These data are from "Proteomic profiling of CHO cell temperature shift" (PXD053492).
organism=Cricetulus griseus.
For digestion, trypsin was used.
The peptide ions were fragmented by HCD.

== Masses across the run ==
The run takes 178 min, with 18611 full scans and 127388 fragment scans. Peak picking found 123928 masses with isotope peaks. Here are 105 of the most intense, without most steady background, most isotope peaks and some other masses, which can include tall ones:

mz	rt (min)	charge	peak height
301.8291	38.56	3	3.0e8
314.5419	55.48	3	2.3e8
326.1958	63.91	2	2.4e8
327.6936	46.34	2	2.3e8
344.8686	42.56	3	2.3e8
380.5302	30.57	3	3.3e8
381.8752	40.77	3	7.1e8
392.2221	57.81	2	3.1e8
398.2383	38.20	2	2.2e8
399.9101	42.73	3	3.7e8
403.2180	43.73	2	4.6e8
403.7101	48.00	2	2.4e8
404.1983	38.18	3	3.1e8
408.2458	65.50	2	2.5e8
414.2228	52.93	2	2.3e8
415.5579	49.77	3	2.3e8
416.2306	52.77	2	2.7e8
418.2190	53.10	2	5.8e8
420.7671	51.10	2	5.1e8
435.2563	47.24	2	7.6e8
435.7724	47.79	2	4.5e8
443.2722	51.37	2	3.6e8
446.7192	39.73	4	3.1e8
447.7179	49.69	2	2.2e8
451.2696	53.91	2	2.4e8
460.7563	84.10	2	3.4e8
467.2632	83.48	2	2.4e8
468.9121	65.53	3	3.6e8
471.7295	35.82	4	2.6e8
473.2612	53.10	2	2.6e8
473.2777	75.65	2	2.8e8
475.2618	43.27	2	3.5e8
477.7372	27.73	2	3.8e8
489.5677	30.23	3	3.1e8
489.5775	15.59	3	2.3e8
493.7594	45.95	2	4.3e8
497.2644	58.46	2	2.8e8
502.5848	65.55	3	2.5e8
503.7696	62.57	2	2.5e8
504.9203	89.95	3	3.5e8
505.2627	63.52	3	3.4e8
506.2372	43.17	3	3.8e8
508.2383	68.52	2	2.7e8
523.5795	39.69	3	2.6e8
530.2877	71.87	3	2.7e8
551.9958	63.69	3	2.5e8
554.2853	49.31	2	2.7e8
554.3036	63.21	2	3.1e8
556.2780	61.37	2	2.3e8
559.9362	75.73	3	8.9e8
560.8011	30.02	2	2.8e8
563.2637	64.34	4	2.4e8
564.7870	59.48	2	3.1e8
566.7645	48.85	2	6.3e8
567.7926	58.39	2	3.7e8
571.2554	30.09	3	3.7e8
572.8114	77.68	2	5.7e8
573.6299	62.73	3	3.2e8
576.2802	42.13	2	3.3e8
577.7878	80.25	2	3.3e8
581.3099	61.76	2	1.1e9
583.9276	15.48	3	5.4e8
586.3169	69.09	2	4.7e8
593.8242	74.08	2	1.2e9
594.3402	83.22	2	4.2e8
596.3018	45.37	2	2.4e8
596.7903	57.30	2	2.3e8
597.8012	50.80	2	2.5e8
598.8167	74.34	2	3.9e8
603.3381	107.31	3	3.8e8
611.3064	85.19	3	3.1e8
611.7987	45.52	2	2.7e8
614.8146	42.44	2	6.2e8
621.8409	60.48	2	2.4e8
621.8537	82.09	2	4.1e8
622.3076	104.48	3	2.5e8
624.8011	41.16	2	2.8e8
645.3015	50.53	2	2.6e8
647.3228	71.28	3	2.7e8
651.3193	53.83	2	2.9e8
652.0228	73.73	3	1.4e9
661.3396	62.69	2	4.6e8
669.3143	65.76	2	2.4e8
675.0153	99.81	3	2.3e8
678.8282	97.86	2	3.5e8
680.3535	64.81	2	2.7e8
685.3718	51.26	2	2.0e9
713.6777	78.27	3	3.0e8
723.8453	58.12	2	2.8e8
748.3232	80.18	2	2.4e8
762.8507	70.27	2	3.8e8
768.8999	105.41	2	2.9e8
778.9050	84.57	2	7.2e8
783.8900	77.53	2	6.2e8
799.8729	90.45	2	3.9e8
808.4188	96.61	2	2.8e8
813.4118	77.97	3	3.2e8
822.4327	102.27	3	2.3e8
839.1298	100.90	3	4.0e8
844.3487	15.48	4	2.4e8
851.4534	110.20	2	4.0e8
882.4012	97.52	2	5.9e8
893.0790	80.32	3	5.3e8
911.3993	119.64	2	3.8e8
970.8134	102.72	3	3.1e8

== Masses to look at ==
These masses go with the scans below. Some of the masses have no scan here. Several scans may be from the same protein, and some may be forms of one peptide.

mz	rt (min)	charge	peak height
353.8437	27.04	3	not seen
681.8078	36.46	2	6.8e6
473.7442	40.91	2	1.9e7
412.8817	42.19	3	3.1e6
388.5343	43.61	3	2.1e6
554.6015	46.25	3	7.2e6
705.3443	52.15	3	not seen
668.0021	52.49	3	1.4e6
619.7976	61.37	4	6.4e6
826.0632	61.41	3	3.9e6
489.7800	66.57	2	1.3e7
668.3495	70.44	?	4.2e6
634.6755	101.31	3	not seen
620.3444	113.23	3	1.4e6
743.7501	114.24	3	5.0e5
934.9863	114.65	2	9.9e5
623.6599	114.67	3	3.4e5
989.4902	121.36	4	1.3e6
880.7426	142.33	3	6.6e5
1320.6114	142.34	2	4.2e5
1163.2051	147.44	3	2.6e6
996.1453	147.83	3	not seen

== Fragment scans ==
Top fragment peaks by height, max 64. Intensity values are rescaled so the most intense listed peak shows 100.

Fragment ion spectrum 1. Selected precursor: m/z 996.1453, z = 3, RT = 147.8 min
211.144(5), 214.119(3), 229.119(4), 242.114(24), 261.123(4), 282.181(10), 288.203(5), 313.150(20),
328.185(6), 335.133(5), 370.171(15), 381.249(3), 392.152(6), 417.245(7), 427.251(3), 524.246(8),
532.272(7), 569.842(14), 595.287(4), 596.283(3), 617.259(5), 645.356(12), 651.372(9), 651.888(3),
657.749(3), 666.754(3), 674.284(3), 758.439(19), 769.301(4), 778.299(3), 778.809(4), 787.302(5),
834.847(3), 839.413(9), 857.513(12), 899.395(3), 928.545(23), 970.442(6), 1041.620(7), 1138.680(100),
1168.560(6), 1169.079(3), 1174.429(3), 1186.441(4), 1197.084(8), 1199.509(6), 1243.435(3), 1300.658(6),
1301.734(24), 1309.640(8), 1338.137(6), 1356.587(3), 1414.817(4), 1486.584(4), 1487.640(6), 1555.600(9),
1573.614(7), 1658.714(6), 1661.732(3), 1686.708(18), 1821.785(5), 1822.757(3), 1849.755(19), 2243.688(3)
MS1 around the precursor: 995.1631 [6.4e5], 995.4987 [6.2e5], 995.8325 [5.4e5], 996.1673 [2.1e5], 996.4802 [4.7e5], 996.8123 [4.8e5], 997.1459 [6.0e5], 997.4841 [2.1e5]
Suggested sequence: no confident match

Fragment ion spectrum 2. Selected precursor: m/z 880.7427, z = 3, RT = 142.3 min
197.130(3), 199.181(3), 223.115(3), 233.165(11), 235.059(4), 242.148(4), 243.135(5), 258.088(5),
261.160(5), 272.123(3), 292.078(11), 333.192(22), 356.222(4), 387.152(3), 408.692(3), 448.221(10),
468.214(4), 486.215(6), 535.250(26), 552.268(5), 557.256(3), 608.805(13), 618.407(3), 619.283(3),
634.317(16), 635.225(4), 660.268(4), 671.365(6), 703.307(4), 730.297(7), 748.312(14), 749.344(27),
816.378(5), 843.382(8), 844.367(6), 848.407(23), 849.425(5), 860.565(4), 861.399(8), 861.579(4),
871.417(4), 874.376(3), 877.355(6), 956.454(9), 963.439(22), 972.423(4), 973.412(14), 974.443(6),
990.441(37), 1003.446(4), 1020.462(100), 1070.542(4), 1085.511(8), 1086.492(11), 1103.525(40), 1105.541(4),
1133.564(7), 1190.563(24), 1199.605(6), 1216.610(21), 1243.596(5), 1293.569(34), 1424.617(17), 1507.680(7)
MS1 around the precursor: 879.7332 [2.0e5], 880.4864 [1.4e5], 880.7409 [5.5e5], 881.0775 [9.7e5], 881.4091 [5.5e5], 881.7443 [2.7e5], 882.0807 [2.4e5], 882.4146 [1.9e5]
Suggested sequence: IFDENELELLMCGLGDVDVSDWK 99%
Annotation: y_2 (333.192) | y_3 (448.221) | y_4 (535.250) | y_5 (634.317) | y_6 (749.344) | y_7 (848.407) | y_8 (963.439) | y_9 (1020.462) | y_11 (1190.563) | y_12 (1293.569) | y_13 (1424.617) | b_2 (261.160) | b_6 (748.312) | b_7 (861.399) | b_8 (990.441) | b_9 (1103.525) | b_10 (1216.610) | b_13 (1507.680) | y_9-NH3 (1003.446) | b_6-H2O (730.297) | b_7-H2O (843.382) | b_7-NH3 (844.367) | b_8-H2O (972.423) | b_8-NH3 (973.412) | b_9-H2O (1085.511) | b_9-NH3 (1086.492) | a_2 (233.165) | internal-MC (235.059) | internal-EL (243.135) | internal-GDV (272.123) | internal-MCG (292.078) | internal-GDVD (387.152)

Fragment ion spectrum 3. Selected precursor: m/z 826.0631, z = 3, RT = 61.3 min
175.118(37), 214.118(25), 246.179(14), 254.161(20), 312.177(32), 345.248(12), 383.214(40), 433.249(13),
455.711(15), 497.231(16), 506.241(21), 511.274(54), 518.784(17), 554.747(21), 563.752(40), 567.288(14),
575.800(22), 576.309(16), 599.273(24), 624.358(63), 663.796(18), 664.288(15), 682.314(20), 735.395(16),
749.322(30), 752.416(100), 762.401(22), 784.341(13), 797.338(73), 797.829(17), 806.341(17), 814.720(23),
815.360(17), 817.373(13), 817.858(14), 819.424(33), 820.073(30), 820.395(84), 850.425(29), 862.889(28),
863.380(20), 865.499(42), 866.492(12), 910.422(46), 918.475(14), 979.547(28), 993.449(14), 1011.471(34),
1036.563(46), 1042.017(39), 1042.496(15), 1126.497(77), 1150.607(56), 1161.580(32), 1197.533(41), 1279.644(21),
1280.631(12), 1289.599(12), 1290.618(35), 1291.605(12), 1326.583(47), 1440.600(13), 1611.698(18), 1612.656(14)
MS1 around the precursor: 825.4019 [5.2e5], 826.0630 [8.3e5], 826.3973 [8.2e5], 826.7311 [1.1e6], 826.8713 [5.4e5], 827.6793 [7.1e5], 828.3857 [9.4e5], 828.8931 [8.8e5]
Suggested sequence: RPSPEDDLTDAENGNIQLQAHR 99%
Annotation: y_1 (175.118) | y_2 (312.177) | y_3 (383.214) | y_4 (511.274) | y_5 (624.358) | y_6 (752.416) | y_7 (865.499) | y_7^2 (433.249) | y_8 (979.547) | y_9 (1036.563) | y_9^2 (518.784) | y_10 (1150.607) | y_10^2 (575.800) | y_11 (1279.644) | b_2 (254.161) | b_5 (567.288) | b_6 (682.314) | b_7 (797.338) | b_8 (910.422) | b_8^2 (455.711) | b_9 (1011.471) | b_9^2 (506.241) | b_10 (1126.497) | b_10^2 (563.752) | b_11 (1197.533) | b_11^2 (599.273) | b_12 (1326.583) | b_12^2 (663.796) | b_13 (1440.600) | b_14^2 (749.322) | b_15 (1611.698) | b_15^2 (806.341) | b_16^2 (862.889) | y_6-NH3 (735.395) | b_9-H2O (993.449) | b_9-H2O^2 (497.231) | b_10-H2O^2 (554.747) | b_15-NH3^2 (797.829) | parent-NH3^3 (820.395)

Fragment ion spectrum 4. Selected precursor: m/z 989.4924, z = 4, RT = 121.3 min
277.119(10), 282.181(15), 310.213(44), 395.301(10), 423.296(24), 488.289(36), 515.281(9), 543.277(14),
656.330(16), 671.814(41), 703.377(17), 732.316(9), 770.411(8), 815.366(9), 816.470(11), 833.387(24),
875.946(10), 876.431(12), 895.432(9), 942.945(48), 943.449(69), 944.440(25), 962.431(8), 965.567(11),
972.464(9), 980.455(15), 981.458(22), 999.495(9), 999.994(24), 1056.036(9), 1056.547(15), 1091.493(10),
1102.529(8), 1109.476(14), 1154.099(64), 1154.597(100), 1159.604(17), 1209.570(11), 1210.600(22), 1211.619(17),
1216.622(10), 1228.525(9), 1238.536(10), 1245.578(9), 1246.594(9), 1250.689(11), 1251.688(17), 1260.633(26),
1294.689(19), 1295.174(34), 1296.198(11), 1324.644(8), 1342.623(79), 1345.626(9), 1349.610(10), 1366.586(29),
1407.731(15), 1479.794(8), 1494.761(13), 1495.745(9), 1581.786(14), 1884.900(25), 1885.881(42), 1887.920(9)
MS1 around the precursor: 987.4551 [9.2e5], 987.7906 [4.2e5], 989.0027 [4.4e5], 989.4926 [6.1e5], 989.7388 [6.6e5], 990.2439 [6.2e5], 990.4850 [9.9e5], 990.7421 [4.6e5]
Suggested sequence: SGSVQTC[+57.0215]IFEEQPALPVLLPTSSGLPPGWEEKQDEK with an M+1 precursor 90%
Annotation: y_8 (1091.493) | y_10 (1245.578) | y_11 (1342.623) | y_11^2 (671.814) | y_17 (1884.900) | y_17^2 (942.945) | y_18^2 (999.495) | y_19^2 (1056.036) | y_21^2 (1154.099) | y_24^2 (1294.689) | b_8 (833.387) | b_9 (980.455) | b_10 (1109.476) | b_11 (1238.536) | b_12 (1366.586) | y_10-NH3 (1228.525) | b_8-H2O (815.366) | b_9-H2O (962.431) | internal-PAL (282.181) | internal-LPV (310.213) | internal-LPVL (423.296) | internal-PTSSGL (543.277) | y_17^2 iso1 (943.449) | b_9 iso1 (981.458) | y_18^2 iso1 (999.994) | y_19^2 iso1 (1056.547) | y_21^2 iso1 (1154.597)

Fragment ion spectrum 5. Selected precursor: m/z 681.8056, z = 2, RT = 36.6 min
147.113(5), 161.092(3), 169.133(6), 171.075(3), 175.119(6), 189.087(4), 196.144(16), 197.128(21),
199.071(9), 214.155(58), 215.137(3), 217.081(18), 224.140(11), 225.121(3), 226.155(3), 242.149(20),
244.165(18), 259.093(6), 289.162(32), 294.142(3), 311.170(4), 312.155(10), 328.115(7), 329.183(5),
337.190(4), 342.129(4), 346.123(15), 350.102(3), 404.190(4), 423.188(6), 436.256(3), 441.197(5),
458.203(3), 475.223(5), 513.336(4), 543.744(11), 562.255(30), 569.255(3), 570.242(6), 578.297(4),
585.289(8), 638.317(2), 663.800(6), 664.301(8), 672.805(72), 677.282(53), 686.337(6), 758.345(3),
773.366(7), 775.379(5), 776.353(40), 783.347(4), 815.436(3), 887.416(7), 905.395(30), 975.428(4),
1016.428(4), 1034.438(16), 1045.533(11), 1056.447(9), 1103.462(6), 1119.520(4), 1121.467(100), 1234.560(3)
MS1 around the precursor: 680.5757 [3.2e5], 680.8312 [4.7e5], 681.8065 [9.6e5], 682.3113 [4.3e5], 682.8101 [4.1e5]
Suggested sequence: QISEEVDSADNR 99%
Annotation: y_1 (175.119) | y_2 (289.162) | y_3 (404.190) | y_4 (475.223) | y_5 (562.255) | y_6 (677.282) | y_7 (776.353) | y_8 (905.395) | y_9 (1034.438) | y_10 (1121.467) | y_11 (1234.560) | b_2 (242.149) | b_3 (329.183) | b_6 (686.337) | y_4-NH3 (458.203) | y_7-H2O (758.345) | y_9-H2O (1016.428) | y_10-H2O (1103.462) | b_2-H2O (224.140) | b_2-NH3 (225.121) | b_3-H2O (311.170) | b_3-NH3 (312.155) | b_4-NH3 (441.197) | b_5-H2O (569.255) | b_5-NH3 (570.242) | b_7-H2O (783.347) | b_10-H2O (1056.447) | a_2 (214.155) | parent-H2O^2 (672.805) | internal-SE-CO (189.087) | internal-SE-H2O (199.071) | internal-SE (217.081) | internal-EE (259.093) | internal-SEE-H2O (328.115) | internal-SEE (346.123)

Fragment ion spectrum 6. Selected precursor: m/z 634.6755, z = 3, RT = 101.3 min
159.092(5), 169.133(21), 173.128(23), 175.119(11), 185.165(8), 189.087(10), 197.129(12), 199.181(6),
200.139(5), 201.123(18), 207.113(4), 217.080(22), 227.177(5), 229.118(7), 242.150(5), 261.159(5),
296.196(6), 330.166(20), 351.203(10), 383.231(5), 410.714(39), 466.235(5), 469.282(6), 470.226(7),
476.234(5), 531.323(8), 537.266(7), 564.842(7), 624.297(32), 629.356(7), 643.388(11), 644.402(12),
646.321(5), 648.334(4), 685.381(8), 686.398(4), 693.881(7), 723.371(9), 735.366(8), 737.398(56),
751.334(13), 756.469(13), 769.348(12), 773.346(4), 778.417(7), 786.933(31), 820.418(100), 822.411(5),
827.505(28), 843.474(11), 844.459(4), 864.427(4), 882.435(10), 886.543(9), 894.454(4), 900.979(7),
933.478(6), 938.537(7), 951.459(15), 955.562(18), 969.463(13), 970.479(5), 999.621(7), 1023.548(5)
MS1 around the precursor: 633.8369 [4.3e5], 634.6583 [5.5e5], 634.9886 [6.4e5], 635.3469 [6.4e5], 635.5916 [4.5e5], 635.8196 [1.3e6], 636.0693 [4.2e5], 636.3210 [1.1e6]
Suggested sequence: TDLVSEEELNKLAATIR 99%
Annotation: y_1 (175.119) | y_5 (531.323) | y_6 (644.402) | y_8 (886.543) | y_9 (999.621) | y_10^2 (564.842) | y_11^2 (629.356) | y_12^2 (693.881) | y_13^2 (737.398) | y_14^2 (786.933) | y_15^2 (843.474) | y_16^2 (900.979) | b_2 (217.080) | b_3 (330.166) | y_14-NH3^2 (778.417) | a_2 (189.087)
Likely interfering peptide: ISLQAIQQLVR [z=2] - b_2 (201.123) | y_5 (643.388) | y_6 (756.469) | y_7 (827.505) | y_8 (955.562)

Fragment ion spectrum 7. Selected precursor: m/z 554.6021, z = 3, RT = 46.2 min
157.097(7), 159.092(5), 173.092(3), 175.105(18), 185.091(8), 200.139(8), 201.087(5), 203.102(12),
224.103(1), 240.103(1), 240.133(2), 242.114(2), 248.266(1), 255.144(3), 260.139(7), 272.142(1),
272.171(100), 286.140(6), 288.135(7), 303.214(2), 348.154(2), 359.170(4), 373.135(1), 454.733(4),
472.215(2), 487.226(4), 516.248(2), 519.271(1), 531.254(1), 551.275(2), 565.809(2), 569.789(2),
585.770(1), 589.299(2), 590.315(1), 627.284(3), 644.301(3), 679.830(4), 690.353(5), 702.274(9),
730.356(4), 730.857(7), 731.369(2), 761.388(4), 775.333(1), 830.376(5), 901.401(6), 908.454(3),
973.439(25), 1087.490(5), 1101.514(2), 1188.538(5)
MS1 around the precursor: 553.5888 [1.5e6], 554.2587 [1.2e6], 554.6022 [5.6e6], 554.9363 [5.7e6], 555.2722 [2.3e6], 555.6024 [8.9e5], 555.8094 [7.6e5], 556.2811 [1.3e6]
Suggested sequence: TTTWAKPTMQEDPR 99%
Annotation: y_2 (272.171) | y_4 (516.248) | y_5 (644.301) | y_6 (775.333) | y_8 (973.439) | y_8^2 (487.226) | y_9 (1101.514) | y_9^2 (551.275) | y_11^2 (679.830) | y_12^2 (730.356) | b_2 (203.102) | y_2-NH3 (255.144) | y_5-NH3 (627.284) | b_2-H2O (185.091) | b_3-H2O (286.140) | b_4-H2O (472.215) | a_2 (175.105) | internal-AK (200.139) | internal-TW-CO (260.139) | internal-TW (288.135) | internal-TWA (359.170) | internal-QED (373.135) | internal-PTMQED (702.274) | imm(W) (159.092) | y_12^2 iso1 (730.857)

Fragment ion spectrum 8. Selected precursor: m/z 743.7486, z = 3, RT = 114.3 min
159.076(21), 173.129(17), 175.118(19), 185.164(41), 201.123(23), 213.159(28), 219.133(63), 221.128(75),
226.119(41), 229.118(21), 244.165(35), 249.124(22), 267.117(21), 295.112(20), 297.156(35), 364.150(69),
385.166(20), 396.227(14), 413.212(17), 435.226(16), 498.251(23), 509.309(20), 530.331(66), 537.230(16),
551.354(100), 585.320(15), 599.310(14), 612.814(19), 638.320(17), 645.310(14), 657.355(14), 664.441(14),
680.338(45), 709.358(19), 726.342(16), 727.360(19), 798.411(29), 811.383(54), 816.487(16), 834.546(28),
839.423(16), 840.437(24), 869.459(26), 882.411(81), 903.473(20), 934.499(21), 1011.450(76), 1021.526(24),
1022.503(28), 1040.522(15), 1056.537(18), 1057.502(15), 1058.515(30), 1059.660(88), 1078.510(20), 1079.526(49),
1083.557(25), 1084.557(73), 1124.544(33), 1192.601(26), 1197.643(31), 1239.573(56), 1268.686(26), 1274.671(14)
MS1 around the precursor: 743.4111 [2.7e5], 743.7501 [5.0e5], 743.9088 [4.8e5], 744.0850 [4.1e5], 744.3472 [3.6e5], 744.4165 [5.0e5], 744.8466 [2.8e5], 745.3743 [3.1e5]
Suggested sequence: AAAQAAATAAAMGIPQAVLPPLPK 90%
Annotation: y_2 (244.165) | y_5 (551.354) | y_6 (664.441) | y_8 (834.546) | y_10 (1059.660) | y_10^2 (530.331) | b_5 (413.212) | b_9 (727.360) | b_10 (798.411) | b_11 (869.459) | b_13 (1057.502) | b_8-H2O (638.320) | b_9-H2O (709.358) | internal-PQA (297.156) | internal-GIPQ (396.227) | internal-PQAVL (509.309)

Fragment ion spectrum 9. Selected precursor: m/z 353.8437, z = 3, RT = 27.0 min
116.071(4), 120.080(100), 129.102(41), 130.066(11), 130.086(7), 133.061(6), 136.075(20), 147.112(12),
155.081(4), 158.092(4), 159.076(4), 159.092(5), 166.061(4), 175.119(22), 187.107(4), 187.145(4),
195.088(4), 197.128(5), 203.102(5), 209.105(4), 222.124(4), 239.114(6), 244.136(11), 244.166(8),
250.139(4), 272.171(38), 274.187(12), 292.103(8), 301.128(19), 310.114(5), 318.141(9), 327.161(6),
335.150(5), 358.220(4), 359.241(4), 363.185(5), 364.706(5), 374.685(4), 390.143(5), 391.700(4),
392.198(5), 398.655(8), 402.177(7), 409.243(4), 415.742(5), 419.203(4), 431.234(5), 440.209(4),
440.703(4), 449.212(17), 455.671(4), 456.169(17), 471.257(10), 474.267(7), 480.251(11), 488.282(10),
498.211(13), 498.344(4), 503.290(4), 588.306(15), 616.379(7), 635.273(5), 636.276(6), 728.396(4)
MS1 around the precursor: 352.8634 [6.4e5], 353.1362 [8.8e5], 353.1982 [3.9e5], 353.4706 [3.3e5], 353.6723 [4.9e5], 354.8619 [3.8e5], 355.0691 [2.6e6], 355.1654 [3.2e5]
Suggested sequence: KTQWEDPR 80%
Annotation: y_1 (175.119) | y_2 (272.171) | y_1-NH3 (158.092) | imm(W) (159.092)

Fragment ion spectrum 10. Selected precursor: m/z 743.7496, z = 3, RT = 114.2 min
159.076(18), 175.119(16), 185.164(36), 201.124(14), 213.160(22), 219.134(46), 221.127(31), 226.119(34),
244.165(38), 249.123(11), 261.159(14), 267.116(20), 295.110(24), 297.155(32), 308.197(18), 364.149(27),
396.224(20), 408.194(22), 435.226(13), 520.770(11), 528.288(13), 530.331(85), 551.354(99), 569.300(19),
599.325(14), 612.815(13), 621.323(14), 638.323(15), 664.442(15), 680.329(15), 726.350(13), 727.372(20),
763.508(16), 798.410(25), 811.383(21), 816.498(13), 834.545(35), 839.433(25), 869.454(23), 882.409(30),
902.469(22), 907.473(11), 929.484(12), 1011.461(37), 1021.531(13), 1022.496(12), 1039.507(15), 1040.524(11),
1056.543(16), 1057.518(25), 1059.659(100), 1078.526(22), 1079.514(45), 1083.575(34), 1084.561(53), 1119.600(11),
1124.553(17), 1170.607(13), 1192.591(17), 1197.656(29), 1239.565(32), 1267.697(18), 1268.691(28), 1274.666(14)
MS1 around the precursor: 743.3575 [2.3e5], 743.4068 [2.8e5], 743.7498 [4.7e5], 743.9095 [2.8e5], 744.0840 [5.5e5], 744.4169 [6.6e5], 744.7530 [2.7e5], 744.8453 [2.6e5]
The same precursor as scan 8 and at about the same time. Shared peaks include that scan's b_11, b_13, y_2, y_5, y_6, y_8, y_10 and y_10^2.
Suggested sequence: AAAQAAATAAAMGIPQAVLPPLPK 90%
Annotation: y_2 (244.165) | y_5 (551.354) | y_6 (664.442) | y_7 (763.508) | y_8 (834.545) | y_10 (1059.659) | y_10^2 (530.331) | b_9 (727.372) | b_10 (798.410) | b_11 (869.454) | b_13 (1057.518) | b_14 (1170.607) | b_8-H2O (638.323) | b_13-H2O (1039.507) | internal-PQA (297.155) | internal-LPP (308.197) | internal-GIPQ (396.224)

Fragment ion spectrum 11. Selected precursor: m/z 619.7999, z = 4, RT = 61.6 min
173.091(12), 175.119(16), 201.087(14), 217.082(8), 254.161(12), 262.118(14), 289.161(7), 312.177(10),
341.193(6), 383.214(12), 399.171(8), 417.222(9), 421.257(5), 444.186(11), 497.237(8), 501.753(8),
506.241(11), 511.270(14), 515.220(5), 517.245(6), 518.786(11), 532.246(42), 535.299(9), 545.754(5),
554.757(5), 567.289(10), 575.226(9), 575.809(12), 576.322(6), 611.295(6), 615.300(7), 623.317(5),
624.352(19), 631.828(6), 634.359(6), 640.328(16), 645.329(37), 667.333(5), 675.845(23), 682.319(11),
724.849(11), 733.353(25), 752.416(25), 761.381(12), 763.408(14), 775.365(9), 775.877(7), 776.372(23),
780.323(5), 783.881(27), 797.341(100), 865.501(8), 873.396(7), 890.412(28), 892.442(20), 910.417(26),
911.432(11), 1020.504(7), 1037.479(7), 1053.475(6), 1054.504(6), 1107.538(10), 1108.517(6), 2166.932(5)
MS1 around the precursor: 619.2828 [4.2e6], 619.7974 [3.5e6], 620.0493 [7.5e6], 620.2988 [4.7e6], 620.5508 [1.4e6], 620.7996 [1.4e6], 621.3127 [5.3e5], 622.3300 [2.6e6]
The same neutral mass as scan 3, at another charge and at about the same time. Recurring here: that scan's y_2, y_3, y_4, y_5, y_6, y_7, y_9^2 and y_10^2.
Suggested sequence: RPSPEDDLTDAENGNIQLQAHR 99%
Annotation: y_1 (175.119) | y_2 (312.177) | y_3 (383.214) | y_4 (511.270) | y_5 (624.352) | y_6 (752.416) | y_7 (865.501) | y_9^2 (518.786) | y_10^2 (575.809) | y_11^2 (640.328) | y_12^2 (675.845) | y_13^2 (733.353) | y_14^2 (783.881) | b_2 (254.161) | b_3 (341.193) | b_5 (567.289) | b_6 (682.319) | b_7 (797.341) | b_7^2 (399.171) | b_8 (910.417) | b_9^2 (506.241) | y_12-NH3^2 (667.333) | y_13-NH3^2 (724.849) | y_14-NH3^2 (775.365) | b_7-NH3 (780.323) | b_9-H2O^2 (497.237) | parent-H2O^4 (615.300) | internal-AE-CO (173.091) | internal-AE (201.087) | internal-TD (217.082)

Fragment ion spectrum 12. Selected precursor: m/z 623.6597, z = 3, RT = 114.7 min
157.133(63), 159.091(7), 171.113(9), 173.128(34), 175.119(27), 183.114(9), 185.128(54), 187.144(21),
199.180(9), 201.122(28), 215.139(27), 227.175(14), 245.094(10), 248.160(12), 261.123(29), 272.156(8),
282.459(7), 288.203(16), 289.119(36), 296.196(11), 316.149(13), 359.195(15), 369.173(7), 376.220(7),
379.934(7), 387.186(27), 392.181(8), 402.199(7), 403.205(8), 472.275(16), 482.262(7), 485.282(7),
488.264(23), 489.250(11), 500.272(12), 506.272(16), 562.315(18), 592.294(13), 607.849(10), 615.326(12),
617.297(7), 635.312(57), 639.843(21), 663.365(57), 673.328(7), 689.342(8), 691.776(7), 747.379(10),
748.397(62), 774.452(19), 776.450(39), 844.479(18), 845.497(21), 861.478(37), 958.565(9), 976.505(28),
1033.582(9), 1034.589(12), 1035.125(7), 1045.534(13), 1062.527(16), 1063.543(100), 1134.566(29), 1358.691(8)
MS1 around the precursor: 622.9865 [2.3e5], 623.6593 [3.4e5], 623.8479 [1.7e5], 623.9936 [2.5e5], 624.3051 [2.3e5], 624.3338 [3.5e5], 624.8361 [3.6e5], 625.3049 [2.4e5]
Suggested sequence: VTLYDPM[+15.9949]SGILTSVQTK 99%
Annotation: y_2 (248.160) | y_3 (376.220) | y_5 (562.315) | y_6 (663.365) | y_7 (776.450) | y_10 (1033.582) | b_2 (201.122) | b_5 (592.294) | b_6 (689.342) | y_3-NH3 (359.195) | b_2-H2O (183.114) | b_3-H2O (296.196) | a_2 (173.128) | internal-LYD (392.181) | y_10 iso1 (1034.589)

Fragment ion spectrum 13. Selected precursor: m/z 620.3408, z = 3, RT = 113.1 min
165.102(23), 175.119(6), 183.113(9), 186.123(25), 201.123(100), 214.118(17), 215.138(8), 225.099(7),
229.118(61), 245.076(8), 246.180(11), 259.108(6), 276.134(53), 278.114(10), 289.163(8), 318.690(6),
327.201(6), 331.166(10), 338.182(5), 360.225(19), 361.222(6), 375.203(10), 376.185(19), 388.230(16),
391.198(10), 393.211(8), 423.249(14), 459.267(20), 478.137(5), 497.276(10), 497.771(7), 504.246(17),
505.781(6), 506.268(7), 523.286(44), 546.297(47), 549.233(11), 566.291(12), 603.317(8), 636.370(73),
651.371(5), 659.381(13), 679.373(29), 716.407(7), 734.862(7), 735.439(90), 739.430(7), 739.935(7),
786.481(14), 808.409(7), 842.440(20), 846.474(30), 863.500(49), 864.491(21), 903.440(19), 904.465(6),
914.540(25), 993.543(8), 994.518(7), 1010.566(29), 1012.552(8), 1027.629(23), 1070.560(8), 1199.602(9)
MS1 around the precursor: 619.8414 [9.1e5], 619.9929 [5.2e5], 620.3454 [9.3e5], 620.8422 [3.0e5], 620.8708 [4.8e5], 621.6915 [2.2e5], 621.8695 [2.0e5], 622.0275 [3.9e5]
Suggested sequence: no reliable match
A peptide near this m/z would explain some peaks: DLFQVIYNVK [z=2] - b_2 (229.118) | y_2 (246.180) | y_3 (360.225) | b_3 (376.185) | b_4 (504.246) | y_4 (523.286) | b_5 (603.317) | y_5 (636.370) | y_6 (735.439) | y_7 (863.500) | y_8 (1010.566)

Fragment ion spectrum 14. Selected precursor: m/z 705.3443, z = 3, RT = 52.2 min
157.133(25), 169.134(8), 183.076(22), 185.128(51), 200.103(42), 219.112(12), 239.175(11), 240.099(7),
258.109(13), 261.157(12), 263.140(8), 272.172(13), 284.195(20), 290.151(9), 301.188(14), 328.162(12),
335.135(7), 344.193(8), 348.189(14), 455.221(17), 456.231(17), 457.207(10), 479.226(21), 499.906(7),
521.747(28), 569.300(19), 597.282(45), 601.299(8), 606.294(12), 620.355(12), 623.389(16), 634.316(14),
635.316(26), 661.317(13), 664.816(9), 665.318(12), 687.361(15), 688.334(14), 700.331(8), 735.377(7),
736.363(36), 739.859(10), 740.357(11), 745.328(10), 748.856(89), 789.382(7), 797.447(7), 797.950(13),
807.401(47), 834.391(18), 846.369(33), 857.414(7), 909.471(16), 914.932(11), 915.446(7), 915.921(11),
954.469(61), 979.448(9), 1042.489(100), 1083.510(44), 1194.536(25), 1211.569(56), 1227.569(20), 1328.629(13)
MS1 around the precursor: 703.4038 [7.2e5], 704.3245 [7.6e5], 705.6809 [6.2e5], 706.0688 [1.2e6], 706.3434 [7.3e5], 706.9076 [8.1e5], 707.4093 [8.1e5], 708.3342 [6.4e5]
Suggested sequence: LAVYGNPATGQPVTSSN[+0.9840]HSGR 95%
Annotation: y_4 (456.231) | y_7 (745.328) | y_8 (846.369) | y_10 (1042.489) | y_10^2 (521.747) | y_12 (1227.569) | y_13^2 (664.816) | y_14^2 (700.331) | y_15^2 (748.856) | y_17^2 (834.391) | y_18^2 (915.921) | b_2 (185.128) | b_3 (284.195) | y_15-H2O^2 (739.859) | b_6-NH3 (601.299) | a_2 (157.133) | internal-YGN (335.135) | internal-PATGQ (455.221) | y_13^2 iso1 (665.318) | y_15-H2O^2 iso1 (740.357)

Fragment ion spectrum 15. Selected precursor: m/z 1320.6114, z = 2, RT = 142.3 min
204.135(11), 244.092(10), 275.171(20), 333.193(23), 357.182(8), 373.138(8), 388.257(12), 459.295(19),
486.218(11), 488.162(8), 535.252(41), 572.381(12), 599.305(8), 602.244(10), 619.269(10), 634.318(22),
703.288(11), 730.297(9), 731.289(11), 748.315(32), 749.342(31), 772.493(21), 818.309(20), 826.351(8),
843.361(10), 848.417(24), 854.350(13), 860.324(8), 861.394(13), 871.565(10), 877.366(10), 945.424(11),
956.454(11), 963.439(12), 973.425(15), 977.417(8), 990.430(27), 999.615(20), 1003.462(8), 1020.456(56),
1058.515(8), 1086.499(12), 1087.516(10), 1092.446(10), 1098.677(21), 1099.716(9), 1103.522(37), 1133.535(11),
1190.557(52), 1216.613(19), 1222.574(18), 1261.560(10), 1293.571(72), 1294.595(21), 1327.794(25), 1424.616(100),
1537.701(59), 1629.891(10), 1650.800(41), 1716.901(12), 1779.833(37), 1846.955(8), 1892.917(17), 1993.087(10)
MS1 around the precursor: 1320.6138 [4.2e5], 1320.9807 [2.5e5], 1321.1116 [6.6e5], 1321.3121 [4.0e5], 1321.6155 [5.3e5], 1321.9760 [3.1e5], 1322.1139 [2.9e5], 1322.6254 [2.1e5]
Same neutral mass as scan 2, in a different charge state and at about the same time. Shared peaks include scan 2's y_5, y_6, y_7, y_8, y_9, y_11, y_12 and y_13.
Suggested sequence: IFDENELELLMCGLGDVDVSDWK 99%
Annotation: y_2 (333.193) | y_4 (535.252) | y_5 (634.318) | y_6 (749.342) | y_7 (848.417) | y_8 (963.439) | y_9 (1020.456) | y_10 (1133.535) | y_11 (1190.557) | y_12 (1293.571) | y_13 (1424.616) | y_14 (1537.701) | y_15 (1650.800) | y_16 (1779.833) | y_17 (1892.917) | b_5 (619.269) | b_6 (748.315) | b_7 (861.394) | b_8 (990.430) | b_9 (1103.522) | b_10 (1216.613) | y_8-H2O (945.424) | b_5-NH3 (602.244) | b_6-H2O (730.297) | b_6-NH3 (731.289) | b_8-NH3 (973.425) | b_9-NH3 (1086.499) | internal-EN (244.092) | internal-ENEL (486.218) | internal-DENE (488.162)

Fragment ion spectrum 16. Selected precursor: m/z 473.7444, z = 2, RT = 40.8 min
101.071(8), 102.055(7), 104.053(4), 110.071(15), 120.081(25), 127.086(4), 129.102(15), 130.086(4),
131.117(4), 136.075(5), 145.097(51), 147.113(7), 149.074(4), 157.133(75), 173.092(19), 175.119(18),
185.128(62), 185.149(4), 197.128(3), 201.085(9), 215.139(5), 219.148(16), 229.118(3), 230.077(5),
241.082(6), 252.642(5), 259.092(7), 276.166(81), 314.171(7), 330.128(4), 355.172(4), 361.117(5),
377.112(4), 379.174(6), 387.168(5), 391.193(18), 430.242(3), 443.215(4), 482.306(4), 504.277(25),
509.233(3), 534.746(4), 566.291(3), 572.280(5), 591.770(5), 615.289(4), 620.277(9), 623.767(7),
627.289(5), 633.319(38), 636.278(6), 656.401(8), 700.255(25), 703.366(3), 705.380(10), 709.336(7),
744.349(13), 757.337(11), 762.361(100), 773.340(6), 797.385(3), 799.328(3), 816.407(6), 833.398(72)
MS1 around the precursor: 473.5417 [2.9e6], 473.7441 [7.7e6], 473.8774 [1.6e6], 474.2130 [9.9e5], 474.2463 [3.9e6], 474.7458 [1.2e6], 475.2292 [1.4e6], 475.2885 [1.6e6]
Suggested sequence: LAEELDTR 99%
Annotation: y_1 (175.119) | y_2 (276.166) | y_3 (391.193) | y_4 (504.277) | y_4^2 (252.642) | y_5 (633.319) | y_6 (762.361) | y_7 (833.398) | b_2 (185.128) | b_3 (314.171) | b_4 (443.215) | y_6-H2O (744.349) | a_2 (157.133) | internal-AE-CO (173.092) | internal-AE (201.085) | internal-LD (229.118) | internal-EE-H2O (241.082) | internal-EE (259.092) | internal-AEE (330.128) | imm(E) (102.055)

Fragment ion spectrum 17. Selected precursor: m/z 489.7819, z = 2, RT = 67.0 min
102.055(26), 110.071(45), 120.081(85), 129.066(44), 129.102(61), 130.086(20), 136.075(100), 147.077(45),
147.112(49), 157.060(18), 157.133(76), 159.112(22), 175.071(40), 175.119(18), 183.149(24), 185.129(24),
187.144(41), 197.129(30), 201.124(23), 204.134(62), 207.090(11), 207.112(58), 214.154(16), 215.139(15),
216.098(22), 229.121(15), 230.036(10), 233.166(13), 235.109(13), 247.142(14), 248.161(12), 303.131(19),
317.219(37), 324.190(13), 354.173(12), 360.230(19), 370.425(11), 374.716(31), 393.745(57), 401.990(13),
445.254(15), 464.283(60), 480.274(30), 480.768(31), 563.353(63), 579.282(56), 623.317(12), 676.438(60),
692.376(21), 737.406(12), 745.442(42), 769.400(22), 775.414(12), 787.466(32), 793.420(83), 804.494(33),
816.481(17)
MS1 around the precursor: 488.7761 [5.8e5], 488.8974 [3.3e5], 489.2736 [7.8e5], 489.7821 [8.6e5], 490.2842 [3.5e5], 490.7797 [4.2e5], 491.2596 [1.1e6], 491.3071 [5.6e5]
Suggested sequence: SSQLVFIGK 99%
Annotation: y_1 (147.112) | y_2 (204.134) | y_3 (317.219) | y_4 (464.283) | y_5 (563.353) | y_6 (676.438) | y_7 (804.494) | b_2 (175.071) | b_3 (303.131) | y_1-H2O (129.102) | y_1-NH3 (130.086) | y_7-NH3 (787.466) | b_2-H2O (157.060) | a_2 (147.077) | internal-LVF (360.230) | imm(F) (120.081)

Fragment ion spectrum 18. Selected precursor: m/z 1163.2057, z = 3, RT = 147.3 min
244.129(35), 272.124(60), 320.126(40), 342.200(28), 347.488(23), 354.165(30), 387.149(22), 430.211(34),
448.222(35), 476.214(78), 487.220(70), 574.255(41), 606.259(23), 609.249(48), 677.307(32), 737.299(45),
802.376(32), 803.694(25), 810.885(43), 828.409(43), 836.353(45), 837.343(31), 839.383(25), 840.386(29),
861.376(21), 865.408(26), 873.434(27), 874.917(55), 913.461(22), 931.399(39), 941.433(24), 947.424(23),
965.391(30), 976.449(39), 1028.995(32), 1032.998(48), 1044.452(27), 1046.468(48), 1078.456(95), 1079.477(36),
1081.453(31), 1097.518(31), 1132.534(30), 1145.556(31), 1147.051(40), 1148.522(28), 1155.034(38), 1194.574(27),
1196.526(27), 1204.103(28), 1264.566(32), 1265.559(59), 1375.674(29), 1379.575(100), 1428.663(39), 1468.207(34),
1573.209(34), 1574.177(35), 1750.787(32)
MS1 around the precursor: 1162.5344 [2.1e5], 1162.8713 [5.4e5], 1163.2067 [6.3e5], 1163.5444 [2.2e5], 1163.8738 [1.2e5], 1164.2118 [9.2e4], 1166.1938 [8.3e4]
Suggested sequence: LDLPPYESFDELWDKLQMAIENTQGFDGVD with an M+2 precursor 55%
Annotation: y_6 (609.249) | y_7 (737.299) | y_12 (1265.559) | y_20^2 (1155.034) | b_3 (342.200) | b_7 (828.409) | y_3-H2O (272.124) | y_4-H2O (387.149) | y_13-NH3 (1379.575) | b_20-NH3^2 (1194.574) | internal-PPYE (487.220)

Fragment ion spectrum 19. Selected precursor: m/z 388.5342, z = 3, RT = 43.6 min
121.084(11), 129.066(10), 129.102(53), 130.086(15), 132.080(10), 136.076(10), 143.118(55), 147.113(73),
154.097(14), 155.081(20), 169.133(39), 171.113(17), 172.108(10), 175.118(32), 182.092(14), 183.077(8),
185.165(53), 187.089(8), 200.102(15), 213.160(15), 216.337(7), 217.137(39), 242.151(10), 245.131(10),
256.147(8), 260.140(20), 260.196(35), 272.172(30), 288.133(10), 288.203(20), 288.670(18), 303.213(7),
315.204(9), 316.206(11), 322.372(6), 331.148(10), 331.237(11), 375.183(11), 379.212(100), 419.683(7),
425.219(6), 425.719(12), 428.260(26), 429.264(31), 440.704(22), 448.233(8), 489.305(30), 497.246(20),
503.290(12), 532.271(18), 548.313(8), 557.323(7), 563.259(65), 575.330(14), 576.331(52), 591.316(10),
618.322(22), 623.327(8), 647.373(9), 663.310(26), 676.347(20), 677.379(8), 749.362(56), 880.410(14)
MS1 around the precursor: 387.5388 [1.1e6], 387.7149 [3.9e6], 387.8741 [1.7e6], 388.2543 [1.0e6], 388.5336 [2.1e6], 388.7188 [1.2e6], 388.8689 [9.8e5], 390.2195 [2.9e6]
Suggested sequence: AVLMMDAEKR 99%
Annotation: y_1 (175.118) | y_2 (303.213) | y_4 (503.290) | y_5 (618.322) | y_6 (749.362) | y_6^2 (375.183) | y_7 (880.410) | y_7^2 (440.704) | y_8^2 (497.246) | b_2 (171.113) | a_2 (143.118)

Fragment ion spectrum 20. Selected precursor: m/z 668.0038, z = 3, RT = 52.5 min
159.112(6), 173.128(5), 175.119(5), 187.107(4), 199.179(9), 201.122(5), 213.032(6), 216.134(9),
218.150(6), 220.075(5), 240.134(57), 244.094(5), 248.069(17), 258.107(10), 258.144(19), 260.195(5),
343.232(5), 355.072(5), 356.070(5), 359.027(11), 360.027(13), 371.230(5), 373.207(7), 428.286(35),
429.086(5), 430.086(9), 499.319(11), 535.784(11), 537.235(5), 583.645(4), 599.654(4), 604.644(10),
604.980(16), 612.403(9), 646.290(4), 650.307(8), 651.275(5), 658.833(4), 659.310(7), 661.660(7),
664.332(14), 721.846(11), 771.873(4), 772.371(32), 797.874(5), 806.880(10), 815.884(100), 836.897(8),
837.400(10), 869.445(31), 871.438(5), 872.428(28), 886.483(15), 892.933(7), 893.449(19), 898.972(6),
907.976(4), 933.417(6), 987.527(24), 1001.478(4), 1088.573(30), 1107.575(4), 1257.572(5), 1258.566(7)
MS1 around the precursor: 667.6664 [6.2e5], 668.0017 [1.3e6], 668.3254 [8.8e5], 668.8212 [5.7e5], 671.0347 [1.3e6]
Suggested sequence: GSLISTDSGNSLPERNPEK with an M+1 precursor 90%
Annotation: y_3 (373.207) | y_3^2 (187.107) | y_7 (869.445) | y_12^2 (664.332) | y_13^2 (721.846) | y_14^2 (772.371) | y_15^2 (815.884) | y_16^2 (872.428) | b_3 (258.144) | b_4 (371.230) | y_15-H2O^2 (806.880) | b_3-H2O (240.134) | a_4 (343.232) | parent-H2O^3 (661.660) | internal-SL-CO (173.128) | internal-SL (201.122)

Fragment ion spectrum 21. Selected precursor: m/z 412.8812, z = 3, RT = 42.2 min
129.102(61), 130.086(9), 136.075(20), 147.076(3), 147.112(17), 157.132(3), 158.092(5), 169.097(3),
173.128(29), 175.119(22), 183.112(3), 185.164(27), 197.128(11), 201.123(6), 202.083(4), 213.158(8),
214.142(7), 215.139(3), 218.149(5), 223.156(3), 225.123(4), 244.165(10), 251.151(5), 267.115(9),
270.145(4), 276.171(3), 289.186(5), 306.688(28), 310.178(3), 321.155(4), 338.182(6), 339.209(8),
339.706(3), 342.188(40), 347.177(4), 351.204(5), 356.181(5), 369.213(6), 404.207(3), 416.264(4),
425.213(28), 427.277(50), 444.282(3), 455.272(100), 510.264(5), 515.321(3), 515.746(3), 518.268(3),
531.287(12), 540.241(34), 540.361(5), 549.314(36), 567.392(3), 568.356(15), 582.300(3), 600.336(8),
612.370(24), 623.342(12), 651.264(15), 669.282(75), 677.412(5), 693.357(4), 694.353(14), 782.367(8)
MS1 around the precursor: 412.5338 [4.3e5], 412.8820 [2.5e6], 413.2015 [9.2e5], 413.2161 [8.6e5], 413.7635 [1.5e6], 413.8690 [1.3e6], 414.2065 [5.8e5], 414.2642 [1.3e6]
Suggested sequence: RANILEDSYR 99%
Annotation: y_1 (175.119) | y_2 (338.182) | y_3 (425.213) | y_4 (540.241) | y_5 (669.282) | y_6 (782.367) | b_3 (342.188) | b_4 (455.272) | b_5 (568.356) | y_1-NH3 (158.092) | y_2-NH3 (321.155) | b_5-NH3^2 (276.171) | a_4 (427.277) | a_5 (540.361) | imm(Y) (136.075)

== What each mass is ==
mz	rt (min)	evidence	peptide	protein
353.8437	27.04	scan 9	KTQWEDPR (uncertain)	Nedd4, if the peptide is right
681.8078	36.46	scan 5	QISEEVDSADNR	Nedd4
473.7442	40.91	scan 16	LAEELDTR	Nedd4
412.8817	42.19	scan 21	RANILEDSYR	Nedd4
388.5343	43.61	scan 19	AVLMMDAEKR	Nedd4
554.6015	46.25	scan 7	TTTWAKPTMQEDPR	Nedd4
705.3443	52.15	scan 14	LAVYGNPATGQPVTSSN[+0.9840]HSGR	Nedd4
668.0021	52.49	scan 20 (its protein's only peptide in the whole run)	GSLISTDSGNSLPERNPEK with an M+1 precursor	Dock9 (rests on one peptide)
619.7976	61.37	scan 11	RPSPEDDLTDAENGNIQLQAHR	Nedd4
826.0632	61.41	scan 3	RPSPEDDLTDAENGNIQLQAHR	Nedd4
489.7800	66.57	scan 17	SSQLVFIGK	COBW domain-containing protein 1 isoform X3 (A0A8C2MPR7)
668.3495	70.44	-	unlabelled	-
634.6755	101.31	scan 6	TDLVSEEELNKLAATIR	COBW domain-containing protein 1 isoform X3 (A0A8C2MPR7)
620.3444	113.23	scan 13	unlabelled	-
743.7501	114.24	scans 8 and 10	AAAQAAATAAAMGIPQAVLPPLPK	Mbnl1
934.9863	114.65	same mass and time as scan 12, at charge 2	VTLYDPM[+15.9949]SGILTSVQTK	Nedd4
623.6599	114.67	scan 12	VTLYDPM[+15.9949]SGILTSVQTK	Nedd4
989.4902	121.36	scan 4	SGSVQTC[+57.0215]IFEEQPALPVLLPTSSGLPPGWEEKQDEK with an M+1 precursor	Nedd4
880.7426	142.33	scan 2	IFDENELELLMCGLGDVDVSDWK	Nedd4
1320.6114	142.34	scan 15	IFDENELELLMCGLGDVDVSDWK	Nedd4
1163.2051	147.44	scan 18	LDLPPYESFDELWDKLQMAIENTQGFDGVD with an M+2 precursor (uncertain)	Nedd4, if the peptide is right
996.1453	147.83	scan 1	unlabelled	-

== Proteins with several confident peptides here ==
- Scans 2, 3, 4, 5, 7, 11, 12, 14, 15, 16, 19 and 21: 10 peptides of E3 ubiquitin-protein ligase (Nedd4, A0A9J7FSC3). These scans cover residues 101-117, 276-297, 304-315, 351-415, 427-440, 535-544, 753-775 and 797-806 of its 886 residues. Scans 9 and 18 may belong here too.
- Scans 6 and 17: 2 peptides of COBW domain-containing protein 1 isoform X3 (LOC100765393, A0A8C2MPR7). These scans cover residues 203-219 and 351-359 of its 393 residues.